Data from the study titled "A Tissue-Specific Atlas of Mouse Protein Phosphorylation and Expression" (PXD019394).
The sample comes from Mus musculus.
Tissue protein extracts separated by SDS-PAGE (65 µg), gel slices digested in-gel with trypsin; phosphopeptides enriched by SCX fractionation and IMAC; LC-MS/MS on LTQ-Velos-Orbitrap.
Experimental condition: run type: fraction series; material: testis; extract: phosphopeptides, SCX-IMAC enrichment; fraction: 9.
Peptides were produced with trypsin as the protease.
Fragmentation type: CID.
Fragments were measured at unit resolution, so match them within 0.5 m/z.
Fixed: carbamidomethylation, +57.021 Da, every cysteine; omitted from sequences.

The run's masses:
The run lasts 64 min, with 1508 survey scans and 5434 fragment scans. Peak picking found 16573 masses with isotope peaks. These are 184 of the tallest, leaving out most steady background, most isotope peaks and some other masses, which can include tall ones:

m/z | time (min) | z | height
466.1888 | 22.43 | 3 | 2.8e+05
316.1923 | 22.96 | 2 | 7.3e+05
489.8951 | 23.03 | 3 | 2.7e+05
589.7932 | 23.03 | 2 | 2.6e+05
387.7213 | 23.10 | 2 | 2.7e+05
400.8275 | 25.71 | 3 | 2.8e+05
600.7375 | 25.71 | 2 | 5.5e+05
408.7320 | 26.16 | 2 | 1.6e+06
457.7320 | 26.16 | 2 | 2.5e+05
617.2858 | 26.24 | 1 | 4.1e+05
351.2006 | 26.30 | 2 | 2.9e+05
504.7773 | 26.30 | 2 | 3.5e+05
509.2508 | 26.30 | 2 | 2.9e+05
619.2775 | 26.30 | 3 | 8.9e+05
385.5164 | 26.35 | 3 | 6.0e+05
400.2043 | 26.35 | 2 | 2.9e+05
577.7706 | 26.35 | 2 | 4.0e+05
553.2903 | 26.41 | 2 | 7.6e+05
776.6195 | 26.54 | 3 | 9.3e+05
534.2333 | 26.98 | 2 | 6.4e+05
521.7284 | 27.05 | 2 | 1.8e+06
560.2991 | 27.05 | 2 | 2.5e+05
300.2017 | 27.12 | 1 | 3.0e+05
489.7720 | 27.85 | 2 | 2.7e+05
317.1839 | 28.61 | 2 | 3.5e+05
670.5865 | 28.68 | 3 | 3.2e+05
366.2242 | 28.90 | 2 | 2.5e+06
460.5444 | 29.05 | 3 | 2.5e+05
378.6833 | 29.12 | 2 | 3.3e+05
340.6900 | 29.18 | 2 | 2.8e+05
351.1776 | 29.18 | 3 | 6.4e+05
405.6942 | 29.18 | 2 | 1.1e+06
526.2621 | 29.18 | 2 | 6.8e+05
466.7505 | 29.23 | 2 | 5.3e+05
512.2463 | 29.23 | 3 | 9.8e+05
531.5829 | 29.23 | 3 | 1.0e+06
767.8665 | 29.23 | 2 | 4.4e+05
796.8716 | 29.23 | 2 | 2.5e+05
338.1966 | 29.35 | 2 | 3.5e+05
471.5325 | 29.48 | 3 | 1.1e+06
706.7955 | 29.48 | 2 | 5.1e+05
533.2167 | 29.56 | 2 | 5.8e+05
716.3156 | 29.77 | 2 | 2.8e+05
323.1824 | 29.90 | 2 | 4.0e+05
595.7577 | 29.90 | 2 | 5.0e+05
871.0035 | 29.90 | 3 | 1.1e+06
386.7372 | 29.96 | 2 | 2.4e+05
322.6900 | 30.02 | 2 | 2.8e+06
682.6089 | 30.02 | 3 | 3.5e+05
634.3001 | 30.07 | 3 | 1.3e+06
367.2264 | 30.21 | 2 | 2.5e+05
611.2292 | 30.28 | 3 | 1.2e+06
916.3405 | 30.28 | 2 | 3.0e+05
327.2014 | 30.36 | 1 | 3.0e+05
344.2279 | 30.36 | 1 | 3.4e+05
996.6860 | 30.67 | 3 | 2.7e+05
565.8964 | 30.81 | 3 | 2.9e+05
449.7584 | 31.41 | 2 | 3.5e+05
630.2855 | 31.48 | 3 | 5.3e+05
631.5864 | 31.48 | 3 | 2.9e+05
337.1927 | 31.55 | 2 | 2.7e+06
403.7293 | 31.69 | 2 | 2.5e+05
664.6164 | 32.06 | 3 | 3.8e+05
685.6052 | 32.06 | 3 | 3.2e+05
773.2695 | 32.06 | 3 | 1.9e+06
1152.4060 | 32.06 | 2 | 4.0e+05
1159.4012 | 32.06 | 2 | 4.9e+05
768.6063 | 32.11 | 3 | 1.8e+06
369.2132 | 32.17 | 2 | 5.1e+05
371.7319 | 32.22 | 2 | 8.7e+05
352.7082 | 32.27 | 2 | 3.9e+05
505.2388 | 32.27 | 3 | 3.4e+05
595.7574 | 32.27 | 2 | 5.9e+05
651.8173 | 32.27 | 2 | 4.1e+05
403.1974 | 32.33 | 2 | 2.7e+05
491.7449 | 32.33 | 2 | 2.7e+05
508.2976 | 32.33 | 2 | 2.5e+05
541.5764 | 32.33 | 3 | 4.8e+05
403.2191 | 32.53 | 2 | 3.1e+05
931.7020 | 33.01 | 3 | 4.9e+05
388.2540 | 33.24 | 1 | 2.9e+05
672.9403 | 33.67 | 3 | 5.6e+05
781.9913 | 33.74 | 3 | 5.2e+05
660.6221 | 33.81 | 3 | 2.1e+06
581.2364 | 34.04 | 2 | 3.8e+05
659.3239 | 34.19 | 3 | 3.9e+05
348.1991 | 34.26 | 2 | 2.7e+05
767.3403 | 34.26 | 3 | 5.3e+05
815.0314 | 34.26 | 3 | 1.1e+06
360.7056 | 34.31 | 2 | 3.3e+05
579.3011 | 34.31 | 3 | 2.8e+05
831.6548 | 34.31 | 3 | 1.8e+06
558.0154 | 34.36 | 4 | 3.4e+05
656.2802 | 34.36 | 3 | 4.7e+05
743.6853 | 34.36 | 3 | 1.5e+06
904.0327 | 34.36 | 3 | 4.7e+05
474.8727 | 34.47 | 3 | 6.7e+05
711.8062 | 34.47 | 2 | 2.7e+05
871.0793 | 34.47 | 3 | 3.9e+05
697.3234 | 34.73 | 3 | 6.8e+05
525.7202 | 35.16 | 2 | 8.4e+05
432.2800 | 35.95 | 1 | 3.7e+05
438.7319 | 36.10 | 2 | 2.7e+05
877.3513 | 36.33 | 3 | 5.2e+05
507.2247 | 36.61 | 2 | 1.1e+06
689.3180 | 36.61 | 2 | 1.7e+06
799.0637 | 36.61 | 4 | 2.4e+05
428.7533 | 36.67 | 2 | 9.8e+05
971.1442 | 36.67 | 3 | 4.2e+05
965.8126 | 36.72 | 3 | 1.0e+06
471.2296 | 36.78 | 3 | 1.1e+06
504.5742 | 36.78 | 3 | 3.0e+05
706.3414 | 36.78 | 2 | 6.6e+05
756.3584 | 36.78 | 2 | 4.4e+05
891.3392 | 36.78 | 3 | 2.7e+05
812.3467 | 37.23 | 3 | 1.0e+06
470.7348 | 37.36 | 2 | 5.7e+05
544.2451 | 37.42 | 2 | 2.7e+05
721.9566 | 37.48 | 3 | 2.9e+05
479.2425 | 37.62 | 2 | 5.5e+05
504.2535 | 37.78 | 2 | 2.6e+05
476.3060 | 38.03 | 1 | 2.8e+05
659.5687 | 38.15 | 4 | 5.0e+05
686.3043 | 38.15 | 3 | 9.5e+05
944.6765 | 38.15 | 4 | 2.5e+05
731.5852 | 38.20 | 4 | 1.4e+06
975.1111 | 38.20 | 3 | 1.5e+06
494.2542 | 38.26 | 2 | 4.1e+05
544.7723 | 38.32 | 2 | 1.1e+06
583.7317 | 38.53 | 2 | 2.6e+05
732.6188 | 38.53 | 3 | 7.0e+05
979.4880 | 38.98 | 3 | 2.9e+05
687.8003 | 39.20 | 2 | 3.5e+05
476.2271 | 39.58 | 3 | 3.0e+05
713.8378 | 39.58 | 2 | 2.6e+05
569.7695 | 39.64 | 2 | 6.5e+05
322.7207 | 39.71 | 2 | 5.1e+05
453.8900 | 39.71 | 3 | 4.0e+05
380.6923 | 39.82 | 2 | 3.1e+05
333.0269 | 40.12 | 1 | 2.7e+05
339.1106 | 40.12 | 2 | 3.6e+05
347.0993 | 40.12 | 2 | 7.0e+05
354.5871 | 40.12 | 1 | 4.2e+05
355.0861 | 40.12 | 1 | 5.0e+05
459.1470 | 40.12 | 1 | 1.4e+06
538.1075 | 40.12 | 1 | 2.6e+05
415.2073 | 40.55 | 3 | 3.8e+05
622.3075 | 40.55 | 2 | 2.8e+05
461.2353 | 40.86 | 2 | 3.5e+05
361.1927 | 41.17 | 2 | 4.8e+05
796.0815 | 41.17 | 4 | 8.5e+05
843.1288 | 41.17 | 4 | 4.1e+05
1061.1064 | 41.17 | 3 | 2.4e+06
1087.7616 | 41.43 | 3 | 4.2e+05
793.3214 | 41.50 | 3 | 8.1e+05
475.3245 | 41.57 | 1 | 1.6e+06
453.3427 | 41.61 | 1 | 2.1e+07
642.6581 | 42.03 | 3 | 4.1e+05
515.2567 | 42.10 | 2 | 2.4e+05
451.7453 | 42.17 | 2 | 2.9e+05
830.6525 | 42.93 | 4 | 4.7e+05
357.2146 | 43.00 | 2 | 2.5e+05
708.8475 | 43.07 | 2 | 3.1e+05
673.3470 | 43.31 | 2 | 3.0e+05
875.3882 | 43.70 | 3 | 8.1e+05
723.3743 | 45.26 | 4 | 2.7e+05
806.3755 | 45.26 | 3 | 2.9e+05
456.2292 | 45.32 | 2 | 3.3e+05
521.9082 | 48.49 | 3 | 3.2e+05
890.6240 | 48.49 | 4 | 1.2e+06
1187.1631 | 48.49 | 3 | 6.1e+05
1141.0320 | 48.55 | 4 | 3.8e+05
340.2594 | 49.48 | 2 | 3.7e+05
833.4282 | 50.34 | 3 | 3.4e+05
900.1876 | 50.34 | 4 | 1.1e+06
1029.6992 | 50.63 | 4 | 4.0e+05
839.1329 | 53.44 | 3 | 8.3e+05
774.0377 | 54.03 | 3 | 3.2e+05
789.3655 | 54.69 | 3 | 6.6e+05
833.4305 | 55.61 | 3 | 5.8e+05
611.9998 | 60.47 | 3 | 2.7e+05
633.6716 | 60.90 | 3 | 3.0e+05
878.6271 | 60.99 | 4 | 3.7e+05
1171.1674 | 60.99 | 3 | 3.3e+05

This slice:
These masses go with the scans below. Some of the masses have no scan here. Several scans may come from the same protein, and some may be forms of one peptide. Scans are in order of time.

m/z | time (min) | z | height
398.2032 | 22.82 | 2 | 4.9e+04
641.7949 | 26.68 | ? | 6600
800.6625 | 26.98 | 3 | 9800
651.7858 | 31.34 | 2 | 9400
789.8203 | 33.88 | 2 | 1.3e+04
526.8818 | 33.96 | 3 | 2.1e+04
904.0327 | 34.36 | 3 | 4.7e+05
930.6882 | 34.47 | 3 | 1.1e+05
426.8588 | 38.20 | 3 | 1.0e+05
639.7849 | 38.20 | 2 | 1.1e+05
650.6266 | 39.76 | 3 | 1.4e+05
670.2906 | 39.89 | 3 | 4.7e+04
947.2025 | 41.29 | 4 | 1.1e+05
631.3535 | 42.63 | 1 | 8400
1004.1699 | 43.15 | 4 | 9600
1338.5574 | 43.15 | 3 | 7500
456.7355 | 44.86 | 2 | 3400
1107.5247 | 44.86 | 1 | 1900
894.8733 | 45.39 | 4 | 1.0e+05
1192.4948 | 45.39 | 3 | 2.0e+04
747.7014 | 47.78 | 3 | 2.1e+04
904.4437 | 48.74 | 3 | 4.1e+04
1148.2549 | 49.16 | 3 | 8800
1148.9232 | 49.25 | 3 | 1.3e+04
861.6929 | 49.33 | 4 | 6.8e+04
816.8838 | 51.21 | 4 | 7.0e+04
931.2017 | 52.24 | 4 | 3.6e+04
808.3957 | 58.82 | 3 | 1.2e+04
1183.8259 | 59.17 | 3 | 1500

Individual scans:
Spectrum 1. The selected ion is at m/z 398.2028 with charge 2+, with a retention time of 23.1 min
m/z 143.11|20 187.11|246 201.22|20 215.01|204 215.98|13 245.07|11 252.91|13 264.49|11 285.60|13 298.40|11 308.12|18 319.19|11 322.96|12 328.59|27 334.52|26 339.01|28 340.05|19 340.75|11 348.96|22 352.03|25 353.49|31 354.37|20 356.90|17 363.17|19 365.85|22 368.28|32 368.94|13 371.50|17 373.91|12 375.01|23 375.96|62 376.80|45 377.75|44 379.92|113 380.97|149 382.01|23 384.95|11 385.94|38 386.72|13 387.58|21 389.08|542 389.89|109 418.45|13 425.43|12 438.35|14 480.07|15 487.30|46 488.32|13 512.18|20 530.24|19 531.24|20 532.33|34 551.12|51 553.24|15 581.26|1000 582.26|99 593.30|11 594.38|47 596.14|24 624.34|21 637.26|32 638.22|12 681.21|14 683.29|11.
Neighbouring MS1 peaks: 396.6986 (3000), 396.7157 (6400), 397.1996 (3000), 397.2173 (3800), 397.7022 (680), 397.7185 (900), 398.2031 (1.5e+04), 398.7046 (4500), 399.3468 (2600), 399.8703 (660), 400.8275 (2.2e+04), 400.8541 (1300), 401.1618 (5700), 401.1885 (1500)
Leading candidate: no reliable match

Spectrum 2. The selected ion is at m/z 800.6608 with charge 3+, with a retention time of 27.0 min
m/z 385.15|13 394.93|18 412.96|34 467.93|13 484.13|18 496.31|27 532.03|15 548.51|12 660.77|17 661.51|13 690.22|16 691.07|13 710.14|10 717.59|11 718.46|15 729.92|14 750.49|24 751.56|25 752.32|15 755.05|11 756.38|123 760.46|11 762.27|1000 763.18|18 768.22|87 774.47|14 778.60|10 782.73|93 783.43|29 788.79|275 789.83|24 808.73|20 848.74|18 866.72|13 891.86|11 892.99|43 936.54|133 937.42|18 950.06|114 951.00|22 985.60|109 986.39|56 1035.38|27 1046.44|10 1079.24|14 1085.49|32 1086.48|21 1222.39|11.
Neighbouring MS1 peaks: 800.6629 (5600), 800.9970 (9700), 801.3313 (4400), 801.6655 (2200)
Leading candidate: ETTVAS[Phospho]DS[Phospho]EEEAGKEESSVKK
Probability correct: 0.90
Annotation: 496.31 = y9++, 756.38 = a7+, 768.22 = p-H3PO4+++, 788.79 = b14-H2O++, 936.54 = y17-H3PO4++, 950.06 = y16++, 985.60 = y17++, 1035.38 = y18++, 1085.49 = y19++

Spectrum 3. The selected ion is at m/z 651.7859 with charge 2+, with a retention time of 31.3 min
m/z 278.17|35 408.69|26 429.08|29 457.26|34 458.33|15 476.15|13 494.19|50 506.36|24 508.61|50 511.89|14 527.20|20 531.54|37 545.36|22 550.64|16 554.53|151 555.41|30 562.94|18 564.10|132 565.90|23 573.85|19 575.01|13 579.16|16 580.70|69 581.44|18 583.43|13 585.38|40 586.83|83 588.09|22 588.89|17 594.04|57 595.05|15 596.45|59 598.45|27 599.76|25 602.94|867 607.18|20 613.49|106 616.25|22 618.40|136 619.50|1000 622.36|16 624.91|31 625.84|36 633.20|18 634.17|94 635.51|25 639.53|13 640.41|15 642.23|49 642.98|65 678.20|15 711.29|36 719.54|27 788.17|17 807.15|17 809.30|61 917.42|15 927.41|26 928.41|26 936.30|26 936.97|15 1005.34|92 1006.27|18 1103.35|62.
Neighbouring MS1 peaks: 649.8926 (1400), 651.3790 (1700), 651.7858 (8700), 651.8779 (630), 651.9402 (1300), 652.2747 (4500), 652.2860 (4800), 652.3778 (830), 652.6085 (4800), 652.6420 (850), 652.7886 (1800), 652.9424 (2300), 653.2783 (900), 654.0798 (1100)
Leading candidate: AKS[Phospho]EEALSEMK
Probability correct: 0.99
Annotation: 278.17 = y2+, 494.19 = y4+, 527.20 = b5-H3PO4+, 598.45 = b6-H3PO4+, 602.94 = p-H3PO4++, 616.25 = y10++, 711.29 = b7-H3PO4+, 809.30 = b7+, 927.41 = b9-H3PO4+, 936.30 = y8+, 1005.34 = y9-H3PO4+, 1006.27 = y9-H3PO4+ iso1, 1103.35 = y9+

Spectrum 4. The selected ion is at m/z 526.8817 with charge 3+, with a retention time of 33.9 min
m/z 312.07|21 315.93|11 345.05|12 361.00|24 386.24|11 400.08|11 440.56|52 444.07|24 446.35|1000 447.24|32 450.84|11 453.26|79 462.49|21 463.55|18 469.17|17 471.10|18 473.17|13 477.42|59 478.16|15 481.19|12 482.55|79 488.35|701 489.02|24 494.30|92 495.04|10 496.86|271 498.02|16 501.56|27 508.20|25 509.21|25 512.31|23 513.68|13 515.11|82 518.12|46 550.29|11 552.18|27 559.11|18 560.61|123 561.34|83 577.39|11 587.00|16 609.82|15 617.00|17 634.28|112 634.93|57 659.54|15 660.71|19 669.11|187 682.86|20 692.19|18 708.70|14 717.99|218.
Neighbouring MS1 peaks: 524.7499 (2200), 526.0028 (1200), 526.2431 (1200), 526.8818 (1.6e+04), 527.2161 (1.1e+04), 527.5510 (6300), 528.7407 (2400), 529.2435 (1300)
Leading candidate: GSS[Phospho]FQSGRDDTWR
Probability correct: 0.95
Annotation: 312.07 = b3+, 446.35 = y11-H3PO4+++, 494.30 = p-H3PO4+++, 496.86 = y8++, 560.61 = y9++ or b11-H3PO4++, 634.28 = y10++, 669.11 = y11-H3PO4++, 717.99 = y11++

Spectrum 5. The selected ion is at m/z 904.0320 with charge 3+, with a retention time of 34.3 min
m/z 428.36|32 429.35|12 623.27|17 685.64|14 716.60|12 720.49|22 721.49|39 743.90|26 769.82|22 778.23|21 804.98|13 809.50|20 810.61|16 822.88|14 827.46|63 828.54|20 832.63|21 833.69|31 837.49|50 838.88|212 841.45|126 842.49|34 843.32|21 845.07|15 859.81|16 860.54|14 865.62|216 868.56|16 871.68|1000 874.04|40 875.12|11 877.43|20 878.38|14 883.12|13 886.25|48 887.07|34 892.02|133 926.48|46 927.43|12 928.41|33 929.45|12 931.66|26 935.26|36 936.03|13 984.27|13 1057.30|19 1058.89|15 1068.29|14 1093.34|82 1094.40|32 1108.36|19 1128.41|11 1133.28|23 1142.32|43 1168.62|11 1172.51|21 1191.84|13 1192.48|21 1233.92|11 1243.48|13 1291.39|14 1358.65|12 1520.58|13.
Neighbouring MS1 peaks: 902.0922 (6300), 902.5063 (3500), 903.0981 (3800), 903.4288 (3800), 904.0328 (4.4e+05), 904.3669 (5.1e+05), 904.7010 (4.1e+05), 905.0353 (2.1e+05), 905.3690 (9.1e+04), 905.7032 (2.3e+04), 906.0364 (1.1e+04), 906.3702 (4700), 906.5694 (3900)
Leading candidate: LS[Phospho]KSGS[Phospho]EDEMKDADESPGSGDAPLK
Probability correct: 0.45
Next best: LSKS[Phospho]GS[Phospho]EDEMKDADESPGSGDAPLK (confidence 0.35); LS[Phospho]KS[Phospho]GSEDEMKDADESPGSGDAPLK (confidence 0.20)
The peaks do not settle the modification site.
Annotation, assuming the first: 428.36 = y4+, 429.35 = y4+ iso1, 743.90 = y15++, 769.82 = b13++, 827.46 = b14++, 841.45 = y9+, 842.49 = y9+ iso1, 871.68 = p-H3PO4+++, 874.04 = y17++, 886.25 = b16-H3PO4++, 892.02 = b15++, 926.48 = b16-H2O++, 928.41 = y10+, 929.45 = y10+ iso1, 931.66 = y18++, 1093.34 = b9+, 1094.40 = b9+ iso1, 1172.51 = y12+

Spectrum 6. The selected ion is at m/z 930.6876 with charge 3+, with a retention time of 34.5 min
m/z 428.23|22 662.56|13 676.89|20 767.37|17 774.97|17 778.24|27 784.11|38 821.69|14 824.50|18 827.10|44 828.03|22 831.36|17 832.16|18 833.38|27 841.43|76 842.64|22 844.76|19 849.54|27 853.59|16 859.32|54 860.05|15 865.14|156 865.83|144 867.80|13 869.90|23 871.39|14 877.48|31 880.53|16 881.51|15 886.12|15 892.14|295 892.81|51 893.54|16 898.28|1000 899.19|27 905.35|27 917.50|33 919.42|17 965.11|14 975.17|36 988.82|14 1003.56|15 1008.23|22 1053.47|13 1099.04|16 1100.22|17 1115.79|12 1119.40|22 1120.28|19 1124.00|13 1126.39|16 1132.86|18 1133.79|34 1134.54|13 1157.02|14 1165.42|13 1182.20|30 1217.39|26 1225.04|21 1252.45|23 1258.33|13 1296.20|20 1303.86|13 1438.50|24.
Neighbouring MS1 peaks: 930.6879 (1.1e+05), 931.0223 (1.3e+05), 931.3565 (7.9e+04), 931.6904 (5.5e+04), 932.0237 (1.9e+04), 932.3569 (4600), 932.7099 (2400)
Leading candidate: LS[Phospho]KSGS[Phospho]EDEMKDADES[Phospho]PGSGDAPLK
Probability correct: 0.50
Next best: LSKS[Phospho]GS[Phospho]EDEMKDADES[Phospho]PGSGDAPLK (confidence 0.25); LS[Phospho]KS[Phospho]GSEDEMKDADES[Phospho]PGSGDAPLK (confidence 0.10); LS[Phospho]KSGS[Phospho]EDEMKDADESPGS[Phospho]GDAPLK (confidence 0.05)
The peaks do not settle the modification site.
Annotation, assuming the first: 428.23 = y4+, 778.24 = b14-H3PO4++, 784.11 = y15++, 841.43 = y9+, 865.14 = y17-H3PO4++, 892.14 = b15++, 898.28 = p-H3PO4+++, 1008.23 = y10+, 1252.45 = y12+, 1438.50 = y14+

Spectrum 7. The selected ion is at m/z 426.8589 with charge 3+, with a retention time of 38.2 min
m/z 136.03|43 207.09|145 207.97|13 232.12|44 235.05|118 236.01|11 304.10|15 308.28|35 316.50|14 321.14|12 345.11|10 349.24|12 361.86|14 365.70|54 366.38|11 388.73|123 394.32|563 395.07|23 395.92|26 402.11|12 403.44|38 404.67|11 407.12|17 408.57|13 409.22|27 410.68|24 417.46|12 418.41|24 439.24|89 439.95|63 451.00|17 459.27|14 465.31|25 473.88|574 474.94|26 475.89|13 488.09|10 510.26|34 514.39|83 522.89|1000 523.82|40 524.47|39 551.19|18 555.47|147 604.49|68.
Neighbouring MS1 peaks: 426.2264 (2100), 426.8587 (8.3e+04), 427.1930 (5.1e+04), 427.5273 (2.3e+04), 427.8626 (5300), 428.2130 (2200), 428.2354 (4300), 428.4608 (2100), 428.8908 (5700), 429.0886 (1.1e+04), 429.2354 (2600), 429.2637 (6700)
Leading candidate: AYS[Phospho]FDRNLGR
Probability correct: 0.99
Annotation: 136.03 = imm(Y), 207.09 = a2+, 232.12 = y2+, 235.05 = b2+, 308.28 = y5++, 365.70 = y6++, 394.32 = p-H3PO4+++, 410.68 = b6++, 439.24 = y7++, 473.88 = y8-H3PO4++, 522.89 = y8++, 524.47 = b8++, 555.47 = y9-H3PO4++, 604.49 = y9++

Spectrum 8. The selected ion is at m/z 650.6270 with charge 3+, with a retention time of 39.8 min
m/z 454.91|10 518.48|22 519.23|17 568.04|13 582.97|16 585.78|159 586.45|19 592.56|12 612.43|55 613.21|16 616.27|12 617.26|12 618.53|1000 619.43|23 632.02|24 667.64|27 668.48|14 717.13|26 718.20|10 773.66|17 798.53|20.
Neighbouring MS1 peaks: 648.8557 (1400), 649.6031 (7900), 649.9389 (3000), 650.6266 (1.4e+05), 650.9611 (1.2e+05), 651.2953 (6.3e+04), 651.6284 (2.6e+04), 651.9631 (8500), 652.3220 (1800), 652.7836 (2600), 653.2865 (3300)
Leading candidate: TRS[Phospho]QS[Phospho]REEQAVLMVR
Probability correct: 0.50
Next best: T[Phospho]RSQS[Phospho]REEQAVLMVR (confidence 0.25); T[Phospho]RS[Phospho]QSREEQAVLMVR (confidence 0.25)
The peaks do not settle the modification site.
Annotation, assuming the first: 632.02 = b9++, 717.13 = b11++

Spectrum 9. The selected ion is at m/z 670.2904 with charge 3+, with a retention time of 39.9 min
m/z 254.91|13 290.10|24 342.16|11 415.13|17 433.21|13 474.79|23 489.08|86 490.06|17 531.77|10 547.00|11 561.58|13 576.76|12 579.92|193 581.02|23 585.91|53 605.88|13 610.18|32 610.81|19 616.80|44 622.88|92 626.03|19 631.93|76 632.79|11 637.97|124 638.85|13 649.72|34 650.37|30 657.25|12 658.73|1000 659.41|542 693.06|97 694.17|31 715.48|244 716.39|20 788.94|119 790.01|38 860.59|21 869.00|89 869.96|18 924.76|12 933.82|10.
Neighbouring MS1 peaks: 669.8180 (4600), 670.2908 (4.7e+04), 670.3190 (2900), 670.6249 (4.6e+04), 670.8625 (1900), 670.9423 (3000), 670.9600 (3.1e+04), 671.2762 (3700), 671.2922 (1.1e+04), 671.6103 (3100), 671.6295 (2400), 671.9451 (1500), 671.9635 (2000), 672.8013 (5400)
Leading candidate: [Acetyl]-TECFLPPSSS[Phospho]PSEHRR
Probability correct: 0.70
Next best: [Acetyl]-TECFLPPSSSPS[Phospho]EHRR (confidence 0.25)
The peaks do not settle the modification site.
Annotation, assuming the first: 474.79 = y7++, 579.92 = b4+, 581.02 = b4+ iso1, 622.88 = y15+++, 637.97 = p-H3PO4+++, 649.72 = y11-H2O++, 658.73 = y11++, 693.06 = b5+, 694.17 = b5+ iso1, 715.48 = y12++, 788.94 = y13++, 869.00 = y14++ or b15-H3PO4++

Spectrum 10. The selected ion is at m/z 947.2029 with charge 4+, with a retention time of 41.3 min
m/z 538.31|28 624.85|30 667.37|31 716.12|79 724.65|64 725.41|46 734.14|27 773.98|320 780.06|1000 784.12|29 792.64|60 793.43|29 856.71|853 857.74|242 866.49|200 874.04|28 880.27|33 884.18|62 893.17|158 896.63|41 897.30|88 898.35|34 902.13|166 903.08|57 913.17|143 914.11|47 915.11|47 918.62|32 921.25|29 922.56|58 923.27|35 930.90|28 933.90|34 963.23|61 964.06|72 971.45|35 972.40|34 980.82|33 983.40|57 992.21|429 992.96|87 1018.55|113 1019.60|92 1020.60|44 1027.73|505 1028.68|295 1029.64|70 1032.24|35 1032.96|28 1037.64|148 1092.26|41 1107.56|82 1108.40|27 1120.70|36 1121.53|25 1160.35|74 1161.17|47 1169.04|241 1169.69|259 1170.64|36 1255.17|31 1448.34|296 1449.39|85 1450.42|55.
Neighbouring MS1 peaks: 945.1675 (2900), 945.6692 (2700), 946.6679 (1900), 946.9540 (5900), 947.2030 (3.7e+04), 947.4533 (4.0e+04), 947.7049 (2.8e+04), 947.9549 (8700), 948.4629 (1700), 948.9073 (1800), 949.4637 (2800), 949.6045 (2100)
Leading candidate: NS[Phospho]PSPKPMGTAQGDPGEAGTLPAPEAAGIRDTGSTQLK selected as M+1
Probability correct: 0.40
Next best: NSPS[Phospho]PKPMGTAQGDPGEAGTLPAPEAAGIRDTGSTQLK selected as M+1 (confidence 0.40); NSPSPKPMGT[Phospho]AQGDPGEAGTLPAPEAAGIRDTGSTQLK selected as M+1 (confidence 0.05)
The peaks do not settle the modification site.
Annotation, assuming the first: 780.06 = y24+++, 856.71 = y17++, 866.49 = b17++, 902.13 = b18++, 913.17 = y18++, 992.21 = y20++, 1018.55 = y21-H2O++, 1027.73 = y21++, 1037.64 = b21++, 1092.26 = y22++, 1107.56 = y34+++, 1169.04 = y24++, 1255.17 = y26++, 1448.34 = b14+, 1449.39 = b14+ iso1

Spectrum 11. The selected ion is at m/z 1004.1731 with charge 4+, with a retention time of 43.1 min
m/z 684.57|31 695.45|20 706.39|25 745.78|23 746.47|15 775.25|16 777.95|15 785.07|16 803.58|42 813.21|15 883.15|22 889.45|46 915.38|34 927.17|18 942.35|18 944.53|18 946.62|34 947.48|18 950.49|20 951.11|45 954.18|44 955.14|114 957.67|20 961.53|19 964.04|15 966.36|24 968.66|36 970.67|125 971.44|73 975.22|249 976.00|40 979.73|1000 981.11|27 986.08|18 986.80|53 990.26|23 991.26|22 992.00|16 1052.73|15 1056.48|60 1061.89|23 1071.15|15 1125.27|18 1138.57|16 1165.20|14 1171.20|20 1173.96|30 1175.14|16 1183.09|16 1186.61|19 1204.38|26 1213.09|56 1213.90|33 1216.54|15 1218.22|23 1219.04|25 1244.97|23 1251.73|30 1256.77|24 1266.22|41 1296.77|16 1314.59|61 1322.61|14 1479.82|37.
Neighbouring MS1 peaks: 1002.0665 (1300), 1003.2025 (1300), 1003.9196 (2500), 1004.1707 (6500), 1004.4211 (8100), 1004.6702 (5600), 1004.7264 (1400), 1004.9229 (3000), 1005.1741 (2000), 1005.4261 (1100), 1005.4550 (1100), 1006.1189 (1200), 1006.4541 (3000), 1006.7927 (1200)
Leading candidate: LPSSTDKEVVDTLS[Phospho]NGS[Phospho]ETDGDDTPRDISDMTPDSR selected as M+1
Probability correct: 0.35
Next best: LPSSTDKEVVDT[Phospho]LSNGS[Phospho]ETDGDDTPRDISDMTPDSR selected as M+1 (confidence 0.10); LPS[Phospho]STDKEVVDTLSNGS[Phospho]ETDGDDTPRDISDMTPDSR selected as M+1 (confidence 0.05); LPSS[Phospho]TDKEVVDTLSNGS[Phospho]ETDGDDTPRDISDMTPDSR selected as M+1 (confidence 0.05)
The peaks do not settle the modification site.
Annotation, assuming the first: 706.39 = y6+, 957.67 = b9+, 979.73 = p-H3PO4++++, 1056.48 = b10+, 1061.89 = y19++, 1173.96 = y21++, 1314.59 = y23++

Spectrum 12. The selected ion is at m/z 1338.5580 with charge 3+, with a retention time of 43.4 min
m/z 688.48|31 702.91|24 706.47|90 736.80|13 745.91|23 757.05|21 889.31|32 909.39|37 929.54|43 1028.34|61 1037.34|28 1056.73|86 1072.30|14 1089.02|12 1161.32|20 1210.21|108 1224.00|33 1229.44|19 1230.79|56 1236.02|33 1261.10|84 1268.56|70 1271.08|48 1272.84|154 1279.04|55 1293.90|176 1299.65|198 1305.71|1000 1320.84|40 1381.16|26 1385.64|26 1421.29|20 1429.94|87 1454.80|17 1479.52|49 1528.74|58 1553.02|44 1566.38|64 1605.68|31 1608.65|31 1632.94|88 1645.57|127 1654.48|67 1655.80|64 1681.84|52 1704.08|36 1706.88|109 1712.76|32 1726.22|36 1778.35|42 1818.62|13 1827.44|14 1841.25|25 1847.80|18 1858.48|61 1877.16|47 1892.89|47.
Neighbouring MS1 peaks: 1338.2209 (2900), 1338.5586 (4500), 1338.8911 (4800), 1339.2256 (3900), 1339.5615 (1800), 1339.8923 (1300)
Leading candidate: LPSSTDKEVVDTLSNGS[Phospho]ET[Phospho]DGDDTPRDISDMTPDSR selected as M+1
Probability correct: 0.30
Next best: LPSSTDKEVVDTLS[Phospho]NGSET[Phospho]DGDDTPRDISDMTPDSR selected as M+1 (confidence 0.15); LPSSTDKEVVDTLS[Phospho]NGSETDGDDT[Phospho]PRDISDMTPDSR selected as M+1 (confidence 0.10); LPSSTDKEVVDTLS[Phospho]NGSETDGDDTPRDIS[Phospho]DMTPDSR selected as M+1 (confidence 0.10)
The peaks do not settle the modification site.
Annotation, assuming the first: 688.48 = y6-H2O+, 706.47 = y6+, 1056.73 = b10+, 1210.21 = y32+++, 1271.08 = y22++, 1272.84 = b12+, 1305.71 = p-H3PO4+++, 1528.74 = y27++, 1645.57 = b30-H2O++, 1654.48 = b30++, 1706.88 = y30++, 1827.44 = b34-H3PO4++, 1858.48 = y33++, 1892.89 = y17+

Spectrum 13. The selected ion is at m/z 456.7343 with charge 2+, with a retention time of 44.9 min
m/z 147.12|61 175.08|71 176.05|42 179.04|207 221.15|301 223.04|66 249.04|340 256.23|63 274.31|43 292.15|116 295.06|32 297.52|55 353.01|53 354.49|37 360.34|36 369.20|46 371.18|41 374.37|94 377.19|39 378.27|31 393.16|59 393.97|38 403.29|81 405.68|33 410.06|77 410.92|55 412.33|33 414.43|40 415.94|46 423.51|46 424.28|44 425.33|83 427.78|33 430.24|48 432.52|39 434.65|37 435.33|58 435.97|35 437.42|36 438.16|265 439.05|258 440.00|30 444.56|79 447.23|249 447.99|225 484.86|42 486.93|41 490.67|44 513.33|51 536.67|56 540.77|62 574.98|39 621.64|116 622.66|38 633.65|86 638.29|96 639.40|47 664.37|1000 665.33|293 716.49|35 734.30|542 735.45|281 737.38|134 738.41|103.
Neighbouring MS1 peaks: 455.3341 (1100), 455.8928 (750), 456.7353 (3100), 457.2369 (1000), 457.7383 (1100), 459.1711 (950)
Leading candidate: TM[Oxidation]KDFVR
Probability correct: 0.85
Annotation: 175.08 = y1+, 221.15 = a2+, 249.04 = b2+, 274.31 = y2+, 377.19 = b3+, 403.29 = y3-H2O+, 664.37 = y5+, 665.33 = y5+ iso1

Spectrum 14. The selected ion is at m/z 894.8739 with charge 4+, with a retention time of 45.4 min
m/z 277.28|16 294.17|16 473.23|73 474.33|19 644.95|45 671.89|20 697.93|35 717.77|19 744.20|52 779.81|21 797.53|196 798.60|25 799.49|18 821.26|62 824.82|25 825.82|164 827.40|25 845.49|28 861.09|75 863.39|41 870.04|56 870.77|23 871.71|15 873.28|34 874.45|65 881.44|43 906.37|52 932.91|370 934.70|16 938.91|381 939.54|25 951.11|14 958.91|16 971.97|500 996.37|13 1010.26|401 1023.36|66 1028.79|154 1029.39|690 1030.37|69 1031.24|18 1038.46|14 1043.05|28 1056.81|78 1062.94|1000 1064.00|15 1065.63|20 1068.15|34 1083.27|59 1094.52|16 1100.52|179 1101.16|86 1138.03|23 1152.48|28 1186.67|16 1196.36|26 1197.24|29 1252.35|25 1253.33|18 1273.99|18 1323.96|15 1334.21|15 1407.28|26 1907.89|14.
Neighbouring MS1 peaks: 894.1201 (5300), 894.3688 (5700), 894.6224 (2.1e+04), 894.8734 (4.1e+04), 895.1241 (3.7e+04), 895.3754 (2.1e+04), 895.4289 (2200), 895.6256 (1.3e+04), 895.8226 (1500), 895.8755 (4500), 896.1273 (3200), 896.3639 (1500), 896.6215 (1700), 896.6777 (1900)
Leading candidate: EFITGDVEPTDAES[Phospho]AWHSENEEEDKLAGDM[Oxidation]K selected as M+1
Probability correct: 0.35
Next best: EFITGDVEPTDAESAWHS[Phospho]ENEEEDKLAGDM[Oxidation]K selected as M+1 (confidence 0.20); EFITGDVEPT[Phospho]DAESAWHSENEEEDKLAGDM[Oxidation]K selected as M+1 (confidence 0.15); EFIT[Phospho]GDVEPTDAESAWHSENEEEDKLAGDM[Oxidation]K selected as M+1 (confidence 0.10)
The peaks do not settle the modification site.
Annotation, assuming the first: 294.17 = y2+, 473.23 = b4-H2O+, 474.33 = b4-H2O+ iso1, 697.93 = y12++, 873.28 = b8-H2O+, 874.45 = y15++, 932.91 = y24-H2O+++, 938.91 = y24+++, 971.97 = y25+++, 1010.26 = y26+++, 1029.39 = y27+++, 1062.94 = y28+++, 1100.52 = y29+++

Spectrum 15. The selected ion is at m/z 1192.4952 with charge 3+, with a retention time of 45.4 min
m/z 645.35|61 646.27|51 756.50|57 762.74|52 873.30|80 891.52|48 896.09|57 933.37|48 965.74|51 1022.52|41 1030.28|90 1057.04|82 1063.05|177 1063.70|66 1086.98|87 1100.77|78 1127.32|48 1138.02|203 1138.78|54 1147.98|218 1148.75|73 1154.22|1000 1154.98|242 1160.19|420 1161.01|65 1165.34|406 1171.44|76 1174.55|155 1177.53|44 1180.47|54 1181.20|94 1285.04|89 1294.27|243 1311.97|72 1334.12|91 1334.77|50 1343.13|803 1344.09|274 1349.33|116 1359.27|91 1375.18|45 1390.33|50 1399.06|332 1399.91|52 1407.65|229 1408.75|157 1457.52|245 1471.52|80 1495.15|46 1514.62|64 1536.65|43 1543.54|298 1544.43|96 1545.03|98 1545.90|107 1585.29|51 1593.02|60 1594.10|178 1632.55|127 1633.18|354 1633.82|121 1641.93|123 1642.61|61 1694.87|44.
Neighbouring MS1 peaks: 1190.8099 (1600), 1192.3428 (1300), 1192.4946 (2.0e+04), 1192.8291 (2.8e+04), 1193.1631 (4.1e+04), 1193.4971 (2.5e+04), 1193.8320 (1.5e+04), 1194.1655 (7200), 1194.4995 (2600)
Leading candidate: EFITGDVEPTDAESAWHS[Phospho]ENEEEDKLAGDM[Oxidation]K
Probability correct: 0.40
Next best: EFITGDVEPT[Phospho]DAESAWHSENEEEDKLAGDM[Oxidation]K (confidence 0.25); EFITGDVEPTDAES[Phospho]AWHSENEEEDKLAGDM[Oxidation]K (confidence 0.20)
The peaks do not settle the modification site.
Annotation, assuming the first: 645.35 = b6-H2O+, 891.52 = b8+, 1022.52 = y9+, 1063.05 = y28+++, 1160.19 = p-H3PO4+++, 1177.53 = y20-H2O++, 1294.27 = y23-H3PO4++ or y22++, 1343.13 = y23++, 1407.65 = y24++, 1457.52 = y25++, 1471.52 = b26-H3PO4++, 1514.62 = y26++, 1543.54 = y27++, 1593.02 = b29-H3PO4++, 1594.10 = y28++, 1641.93 = b29++

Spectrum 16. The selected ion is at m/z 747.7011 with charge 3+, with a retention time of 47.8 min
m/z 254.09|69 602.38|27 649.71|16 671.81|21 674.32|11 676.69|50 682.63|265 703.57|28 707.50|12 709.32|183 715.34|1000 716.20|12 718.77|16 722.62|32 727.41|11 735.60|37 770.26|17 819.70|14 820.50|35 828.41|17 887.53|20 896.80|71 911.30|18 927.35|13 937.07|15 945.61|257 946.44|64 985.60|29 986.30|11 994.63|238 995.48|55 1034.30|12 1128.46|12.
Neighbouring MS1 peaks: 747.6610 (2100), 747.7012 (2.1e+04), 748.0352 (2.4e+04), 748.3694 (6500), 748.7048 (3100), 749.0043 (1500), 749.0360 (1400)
Leading candidate: RPS[Phospho]ALS[Phospho]QGRGQDLLGTVGIR
Probability correct: 0.99
Annotation: 602.38 = y6+, 671.81 = y13++, 735.60 = y14++, 820.50 = b14++, 945.61 = y18-H3PO4++, 994.63 = y18++

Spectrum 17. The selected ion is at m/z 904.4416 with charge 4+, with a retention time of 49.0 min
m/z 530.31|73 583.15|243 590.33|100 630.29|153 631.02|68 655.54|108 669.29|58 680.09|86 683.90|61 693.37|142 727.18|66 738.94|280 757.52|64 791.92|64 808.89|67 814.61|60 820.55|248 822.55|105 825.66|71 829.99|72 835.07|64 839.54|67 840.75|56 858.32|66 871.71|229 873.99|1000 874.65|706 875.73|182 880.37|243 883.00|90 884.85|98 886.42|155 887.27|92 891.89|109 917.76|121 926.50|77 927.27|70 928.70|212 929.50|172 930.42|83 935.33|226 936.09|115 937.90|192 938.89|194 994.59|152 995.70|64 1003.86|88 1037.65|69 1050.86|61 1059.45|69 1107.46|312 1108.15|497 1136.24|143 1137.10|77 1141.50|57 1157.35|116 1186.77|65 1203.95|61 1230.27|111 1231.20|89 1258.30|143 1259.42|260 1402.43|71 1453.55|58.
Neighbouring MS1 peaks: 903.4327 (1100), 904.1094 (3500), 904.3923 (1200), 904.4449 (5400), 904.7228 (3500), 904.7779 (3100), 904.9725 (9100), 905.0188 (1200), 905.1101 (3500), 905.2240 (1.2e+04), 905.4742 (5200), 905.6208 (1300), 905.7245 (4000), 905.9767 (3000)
Leading candidate: no reliable match

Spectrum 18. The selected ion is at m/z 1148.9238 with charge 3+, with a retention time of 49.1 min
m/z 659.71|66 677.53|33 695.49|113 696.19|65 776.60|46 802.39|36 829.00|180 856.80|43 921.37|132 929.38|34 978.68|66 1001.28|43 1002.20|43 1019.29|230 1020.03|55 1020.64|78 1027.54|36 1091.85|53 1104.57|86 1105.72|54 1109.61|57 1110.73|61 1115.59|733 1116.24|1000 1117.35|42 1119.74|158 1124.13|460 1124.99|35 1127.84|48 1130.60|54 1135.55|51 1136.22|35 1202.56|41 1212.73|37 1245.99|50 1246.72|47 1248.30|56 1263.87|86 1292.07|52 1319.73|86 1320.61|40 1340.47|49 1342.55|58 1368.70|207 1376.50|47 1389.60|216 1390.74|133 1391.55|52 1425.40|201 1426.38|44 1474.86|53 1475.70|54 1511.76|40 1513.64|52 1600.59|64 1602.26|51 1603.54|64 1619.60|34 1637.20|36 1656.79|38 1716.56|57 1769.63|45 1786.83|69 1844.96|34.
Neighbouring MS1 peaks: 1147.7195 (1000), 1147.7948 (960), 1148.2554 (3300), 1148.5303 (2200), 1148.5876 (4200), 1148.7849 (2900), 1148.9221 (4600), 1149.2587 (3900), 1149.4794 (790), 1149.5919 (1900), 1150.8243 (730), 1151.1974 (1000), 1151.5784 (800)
Leading candidate: VGGPLAVLGPSRS[Phospho]SEDLAGPLPSSVPSSTTSSKPK selected as M+2
Probability correct: 0.35
Next best: VGGPLAVLGPSRSS[Phospho]EDLAGPLPSSVPSSTTSSKPK selected as M+2 (confidence 0.30); VGGPLAVLGPS[Phospho]RSSEDLAGPLPSSVPSSTTSSKPK selected as M+2 (confidence 0.25)
The peaks do not settle the modification site.
Annotation, assuming the first: 695.49 = b15-H3PO4++ or y14++, 829.00 = y17++, 921.37 = y19++, 1019.29 = y10+, 1104.57 = b12+, 1105.72 = b12+ iso1, 1115.59 = p-H3PO4+++, 1119.74 = b23++, 1248.30 = y24++, 1319.73 = y27-H3PO4++, 1368.70 = y27++, 1425.40 = y28++, 1474.86 = y29++, 1656.79 = y17+, 1786.83 = b18+

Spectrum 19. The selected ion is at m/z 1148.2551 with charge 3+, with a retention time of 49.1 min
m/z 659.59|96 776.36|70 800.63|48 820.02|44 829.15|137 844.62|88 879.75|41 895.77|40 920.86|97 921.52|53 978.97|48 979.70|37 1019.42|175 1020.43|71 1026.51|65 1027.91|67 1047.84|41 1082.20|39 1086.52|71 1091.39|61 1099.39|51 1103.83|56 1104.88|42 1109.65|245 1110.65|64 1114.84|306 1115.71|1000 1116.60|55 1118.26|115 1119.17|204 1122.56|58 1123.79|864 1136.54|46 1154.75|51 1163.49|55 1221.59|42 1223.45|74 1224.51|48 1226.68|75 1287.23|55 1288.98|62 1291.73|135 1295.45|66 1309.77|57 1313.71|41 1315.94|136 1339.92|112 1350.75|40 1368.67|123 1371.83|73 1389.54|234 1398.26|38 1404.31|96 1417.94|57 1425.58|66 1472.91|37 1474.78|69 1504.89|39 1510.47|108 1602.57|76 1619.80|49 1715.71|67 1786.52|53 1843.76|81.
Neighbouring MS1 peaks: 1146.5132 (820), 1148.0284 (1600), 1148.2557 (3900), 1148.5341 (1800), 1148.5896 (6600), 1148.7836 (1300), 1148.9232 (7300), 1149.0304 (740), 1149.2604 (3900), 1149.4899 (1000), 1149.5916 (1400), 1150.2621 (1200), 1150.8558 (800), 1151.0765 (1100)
Leading candidate: VGGPLAVLGPSRS[Phospho]SEDLAGPLPSSVPSSTTSSKPK
Probability correct: 0.40
Next best: VGGPLAVLGPS[Phospho]RSSEDLAGPLPSSVPSSTTSSKPK (confidence 0.35); VGGPLAVLGPSRSS[Phospho]EDLAGPLPSSVPSSTTSSKPK (confidence 0.25)
The peaks do not settle the modification site.
Annotation, assuming the first: 829.15 = y17++, 844.62 = b18-H3PO4++, 920.86 = y19++, 1019.42 = y10+, 1020.43 = y10+ iso1, 1115.71 = p-H3PO4+++, 1118.26 = y11+, 1119.17 = b23++, 1163.49 = b25-H3PO4++, 1291.73 = y25++, 1295.45 = b27-H2O++, 1339.92 = y26++, 1368.67 = y27++, 1389.54 = y14+, 1474.78 = y29++, 1510.47 = y30++, 1602.57 = b16+, 1715.71 = b17+, 1843.76 = b19+

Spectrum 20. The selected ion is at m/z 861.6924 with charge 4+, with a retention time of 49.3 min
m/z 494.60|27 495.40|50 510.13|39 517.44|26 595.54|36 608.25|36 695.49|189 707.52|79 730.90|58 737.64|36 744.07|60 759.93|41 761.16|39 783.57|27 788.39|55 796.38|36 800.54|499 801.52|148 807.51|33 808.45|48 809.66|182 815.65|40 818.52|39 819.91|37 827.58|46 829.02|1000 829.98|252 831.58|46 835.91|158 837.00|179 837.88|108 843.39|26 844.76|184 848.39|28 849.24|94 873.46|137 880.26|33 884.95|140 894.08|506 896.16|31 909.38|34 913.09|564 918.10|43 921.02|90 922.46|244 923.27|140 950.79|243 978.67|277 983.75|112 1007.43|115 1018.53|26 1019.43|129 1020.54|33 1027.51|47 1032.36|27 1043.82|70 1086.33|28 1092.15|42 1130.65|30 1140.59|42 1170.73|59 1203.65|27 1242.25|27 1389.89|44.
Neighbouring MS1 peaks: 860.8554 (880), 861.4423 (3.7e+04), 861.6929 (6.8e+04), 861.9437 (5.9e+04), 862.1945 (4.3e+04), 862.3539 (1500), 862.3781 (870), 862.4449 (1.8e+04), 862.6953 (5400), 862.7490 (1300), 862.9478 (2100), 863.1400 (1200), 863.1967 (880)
Leading candidate: VGGPLAVLGPS[Phospho]RSSEDLAGPLPSSVPSSTTSSKPK selected as M+1
Probability correct: 0.35
Next best: VGGPLAVLGPSRS[Phospho]SEDLAGPLPSSVPSSTTSSKPK selected as M+1 (confidence 0.30); VGGPLAVLGPSRSS[Phospho]EDLAGPLPSSVPSSTTSSKPK selected as M+1 (confidence 0.20)
The peaks do not settle the modification site.
Annotation, assuming the first: 495.40 = b6+, 695.49 = b15-H3PO4++ or y14++, 707.52 = b8+, 800.54 = y16++, 809.66 = b17-H3PO4++, 829.02 = y17++, 837.00 = p-H3PO4++++, 873.46 = b19-H3PO4++, 884.95 = b18-H2O++, 894.08 = b18++ or y26+++, 913.09 = y27+++, 921.02 = y19++, 922.46 = y9+ or b19++, 950.79 = y28+++, 978.67 = y20++ or b21-H3PO4++, 983.75 = y29+++, 1007.43 = y30+++, 1019.43 = y10+, 1020.54 = y10+ iso1

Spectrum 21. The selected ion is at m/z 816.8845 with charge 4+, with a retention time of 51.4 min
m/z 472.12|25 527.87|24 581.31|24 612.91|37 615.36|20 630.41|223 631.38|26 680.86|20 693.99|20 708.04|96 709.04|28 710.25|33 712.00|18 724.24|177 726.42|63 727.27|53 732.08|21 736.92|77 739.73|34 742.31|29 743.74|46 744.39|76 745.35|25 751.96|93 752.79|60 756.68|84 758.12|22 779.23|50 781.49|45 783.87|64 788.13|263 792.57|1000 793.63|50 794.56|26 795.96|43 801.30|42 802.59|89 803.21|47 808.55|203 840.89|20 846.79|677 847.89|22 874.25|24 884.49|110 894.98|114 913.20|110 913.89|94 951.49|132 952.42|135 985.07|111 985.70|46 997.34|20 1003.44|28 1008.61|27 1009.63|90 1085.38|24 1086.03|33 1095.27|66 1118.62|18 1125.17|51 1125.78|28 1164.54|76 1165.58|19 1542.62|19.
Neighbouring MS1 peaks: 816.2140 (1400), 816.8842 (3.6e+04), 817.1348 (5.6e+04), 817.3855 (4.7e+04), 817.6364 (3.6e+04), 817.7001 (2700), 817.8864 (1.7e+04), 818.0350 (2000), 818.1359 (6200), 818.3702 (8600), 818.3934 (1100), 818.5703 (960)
Leading candidate: S[Phospho]GSTDSLNPRPQTTISPADLHGMWYPTVR
Probability correct: 0.40
Next best: SGSTDSLNPRPQTTIS[Phospho]PADLHGMWYPTVR (confidence 0.20); SGS[Phospho]TDSLNPRPQTTISPADLHGMWYPTVR (confidence 0.15); SGST[Phospho]DSLNPRPQTTISPADLHGMWYPTVR (confidence 0.05)
The peaks do not settle the modification site.
Annotation, assuming the first: 472.12 = y4+, 630.41 = y10++ or b7-H3PO4+, 710.25 = b7-H2O+, 724.24 = y19+++, 744.39 = b8-H3PO4+, 745.35 = b8-H3PO4+ iso1, 792.57 = p-H3PO4++++, 802.59 = y21-H2O+++, 808.55 = y21+++, 846.79 = y22+++, 884.49 = y23+++, 913.20 = y24+++, 913.89 = y16-NH3++ or y16-H2O++, 951.49 = y25+++, 952.42 = y7+, 985.07 = y26+++, 997.34 = b10-H3PO4+, 1003.44 = b19++, 1009.63 = y8+, 1095.27 = b10+, 1542.62 = y13+

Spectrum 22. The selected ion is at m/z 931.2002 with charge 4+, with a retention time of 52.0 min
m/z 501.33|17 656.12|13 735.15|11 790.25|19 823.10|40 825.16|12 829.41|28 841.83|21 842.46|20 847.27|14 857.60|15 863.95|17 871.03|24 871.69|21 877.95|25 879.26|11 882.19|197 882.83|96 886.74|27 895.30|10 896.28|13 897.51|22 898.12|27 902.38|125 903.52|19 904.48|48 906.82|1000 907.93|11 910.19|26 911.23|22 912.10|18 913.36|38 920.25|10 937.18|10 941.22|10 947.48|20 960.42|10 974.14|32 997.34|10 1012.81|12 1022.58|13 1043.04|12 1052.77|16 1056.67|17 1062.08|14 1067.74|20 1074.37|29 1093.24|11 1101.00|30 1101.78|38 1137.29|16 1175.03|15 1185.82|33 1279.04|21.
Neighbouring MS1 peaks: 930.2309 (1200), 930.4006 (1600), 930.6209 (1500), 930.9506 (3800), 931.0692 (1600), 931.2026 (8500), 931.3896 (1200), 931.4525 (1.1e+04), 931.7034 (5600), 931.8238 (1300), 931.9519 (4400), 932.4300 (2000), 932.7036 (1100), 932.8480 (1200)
Leading candidate: FPLFTAVYQICYEGRPVTQMLSCLQSHPEHI
Probability correct: 0.30
Annotation: 829.41 = y7-H2O+, 882.19 = y15-NH3++, 1101.00 = y19-H2O++

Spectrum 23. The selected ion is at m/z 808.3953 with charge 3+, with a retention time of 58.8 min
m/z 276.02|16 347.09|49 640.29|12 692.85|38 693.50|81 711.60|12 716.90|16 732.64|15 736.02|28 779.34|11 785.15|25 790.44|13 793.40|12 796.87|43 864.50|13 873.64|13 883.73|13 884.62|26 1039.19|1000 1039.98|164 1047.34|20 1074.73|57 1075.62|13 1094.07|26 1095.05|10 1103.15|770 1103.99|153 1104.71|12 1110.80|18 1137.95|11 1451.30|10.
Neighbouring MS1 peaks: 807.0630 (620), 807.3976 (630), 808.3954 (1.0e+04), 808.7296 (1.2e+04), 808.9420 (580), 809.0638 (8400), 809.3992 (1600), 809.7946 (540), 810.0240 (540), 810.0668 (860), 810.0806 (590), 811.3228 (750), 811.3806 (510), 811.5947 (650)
Leading candidate: AFGAPNVVEDEIDQYLSKQDGK
Probability correct: 0.60
Annotation: 347.09 = b4+, 693.50 = y18+++, 736.02 = y20+++, 785.15 = y21+++, 1039.19 = y18++, 1074.73 = y19++, 1094.07 = y20-H2O++, 1103.15 = y20++

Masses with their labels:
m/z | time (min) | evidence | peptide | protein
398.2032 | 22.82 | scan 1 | not assigned | -
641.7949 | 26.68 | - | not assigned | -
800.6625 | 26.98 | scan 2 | ETTVAS[Phospho]DS[Phospho]EEEAGKEESSVKK | Iws1
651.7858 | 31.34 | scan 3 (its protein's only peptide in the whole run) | AKS[Phospho]EEALSEMK | Rai14 (rests on one peptide)
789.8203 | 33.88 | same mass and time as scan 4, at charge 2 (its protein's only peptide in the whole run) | GSS[Phospho]FQSGRDDTWR | Exoc2 (rests on one peptide)
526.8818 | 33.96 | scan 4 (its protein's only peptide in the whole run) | GSS[Phospho]FQSGRDDTWR | Exoc2 (rests on one peptide)
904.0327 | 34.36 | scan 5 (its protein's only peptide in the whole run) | LS[Phospho]KSGS[Phospho]EDEMKDADESPGSGDAPLK (site uncertain) | Clgn (rests on one peptide)
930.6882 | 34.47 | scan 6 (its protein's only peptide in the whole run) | LS[Phospho]KSGS[Phospho]EDEMKDADES[Phospho]PGSGDAPLK (site uncertain) | Clgn (rests on one peptide)
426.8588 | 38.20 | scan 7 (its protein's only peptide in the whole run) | AYS[Phospho]FDRNLGR | Plekhg4 (rests on one peptide)
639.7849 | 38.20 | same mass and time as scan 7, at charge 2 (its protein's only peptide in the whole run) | AYS[Phospho]FDRNLGR | Plekhg4 (rests on one peptide)
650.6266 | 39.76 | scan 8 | TRS[Phospho]QS[Phospho]REEQAVLMVR (site uncertain) | Gas2l1
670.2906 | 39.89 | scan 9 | [Acetyl]-TECFLPPSSS[Phospho]PSEHRR (site uncertain) | Ralbp1
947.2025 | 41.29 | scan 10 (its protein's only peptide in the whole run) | NS[Phospho]PSPKPMGTAQGDPGEAGTLPAPEAAGIRDTGSTQLK selected as M+1 (site uncertain) | Actl7b (rests on one peptide)
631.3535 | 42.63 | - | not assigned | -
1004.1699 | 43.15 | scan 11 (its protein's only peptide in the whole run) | LPSSTDKEVVDTLS[Phospho]NGS[Phospho]ETDGDDTPRDISDMTPDSR selected as M+1 (only a guess) | Trappc12, if the peptide is right (rests on one peptide)
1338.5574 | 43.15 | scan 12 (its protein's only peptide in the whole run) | LPSSTDKEVVDTLSNGS[Phospho]ET[Phospho]DGDDTPRDISDMTPDSR selected as M+1 (only a guess) | Trappc12, if the peptide is right (rests on one peptide)
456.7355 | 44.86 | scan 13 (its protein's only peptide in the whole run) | TM[Oxidation]KDFVR | Tecpr1 (rests on one peptide)
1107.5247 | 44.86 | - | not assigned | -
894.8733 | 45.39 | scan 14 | EFITGDVEPTDAES[Phospho]AWHSENEEEDKLAGDM[Oxidation]K selected as M+1 (site uncertain) | Nap1l4
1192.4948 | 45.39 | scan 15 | EFITGDVEPTDAESAWHS[Phospho]ENEEEDKLAGDM[Oxidation]K (site uncertain) | Nap1l4
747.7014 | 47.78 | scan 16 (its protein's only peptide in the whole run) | RPS[Phospho]ALS[Phospho]QGRGQDLLGTVGIR | Gp1ba (rests on one peptide)
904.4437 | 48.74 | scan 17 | not assigned | -
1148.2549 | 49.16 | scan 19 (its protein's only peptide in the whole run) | VGGPLAVLGPSRS[Phospho]SEDLAGPLPSSVPSSTTSSKPK (site uncertain) | Sh2b1 (rests on one peptide)
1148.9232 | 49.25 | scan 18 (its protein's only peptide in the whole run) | VGGPLAVLGPSRS[Phospho]SEDLAGPLPSSVPSSTTSSKPK selected as M+2 (site uncertain) | Sh2b1 (rests on one peptide)
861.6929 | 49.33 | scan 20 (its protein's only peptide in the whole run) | VGGPLAVLGPS[Phospho]RSSEDLAGPLPSSVPSSTTSSKPK selected as M+1 (site uncertain) | Sh2b1 (rests on one peptide)
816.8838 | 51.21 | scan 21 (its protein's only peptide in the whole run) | S[Phospho]GSTDSLNPRPQTTISPADLHGMWYPTVR (only a guess) | Cog3, if the peptide is right (rests on one peptide)
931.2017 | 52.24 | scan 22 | FPLFTAVYQICYEGRPVTQMLSCLQSHPEHI (only a guess) | -
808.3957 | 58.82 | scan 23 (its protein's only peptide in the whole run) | AFGAPNVVEDEIDQYLSKQDGK (uncertain) | Nploc4, if the peptide is right (rests on one peptide)
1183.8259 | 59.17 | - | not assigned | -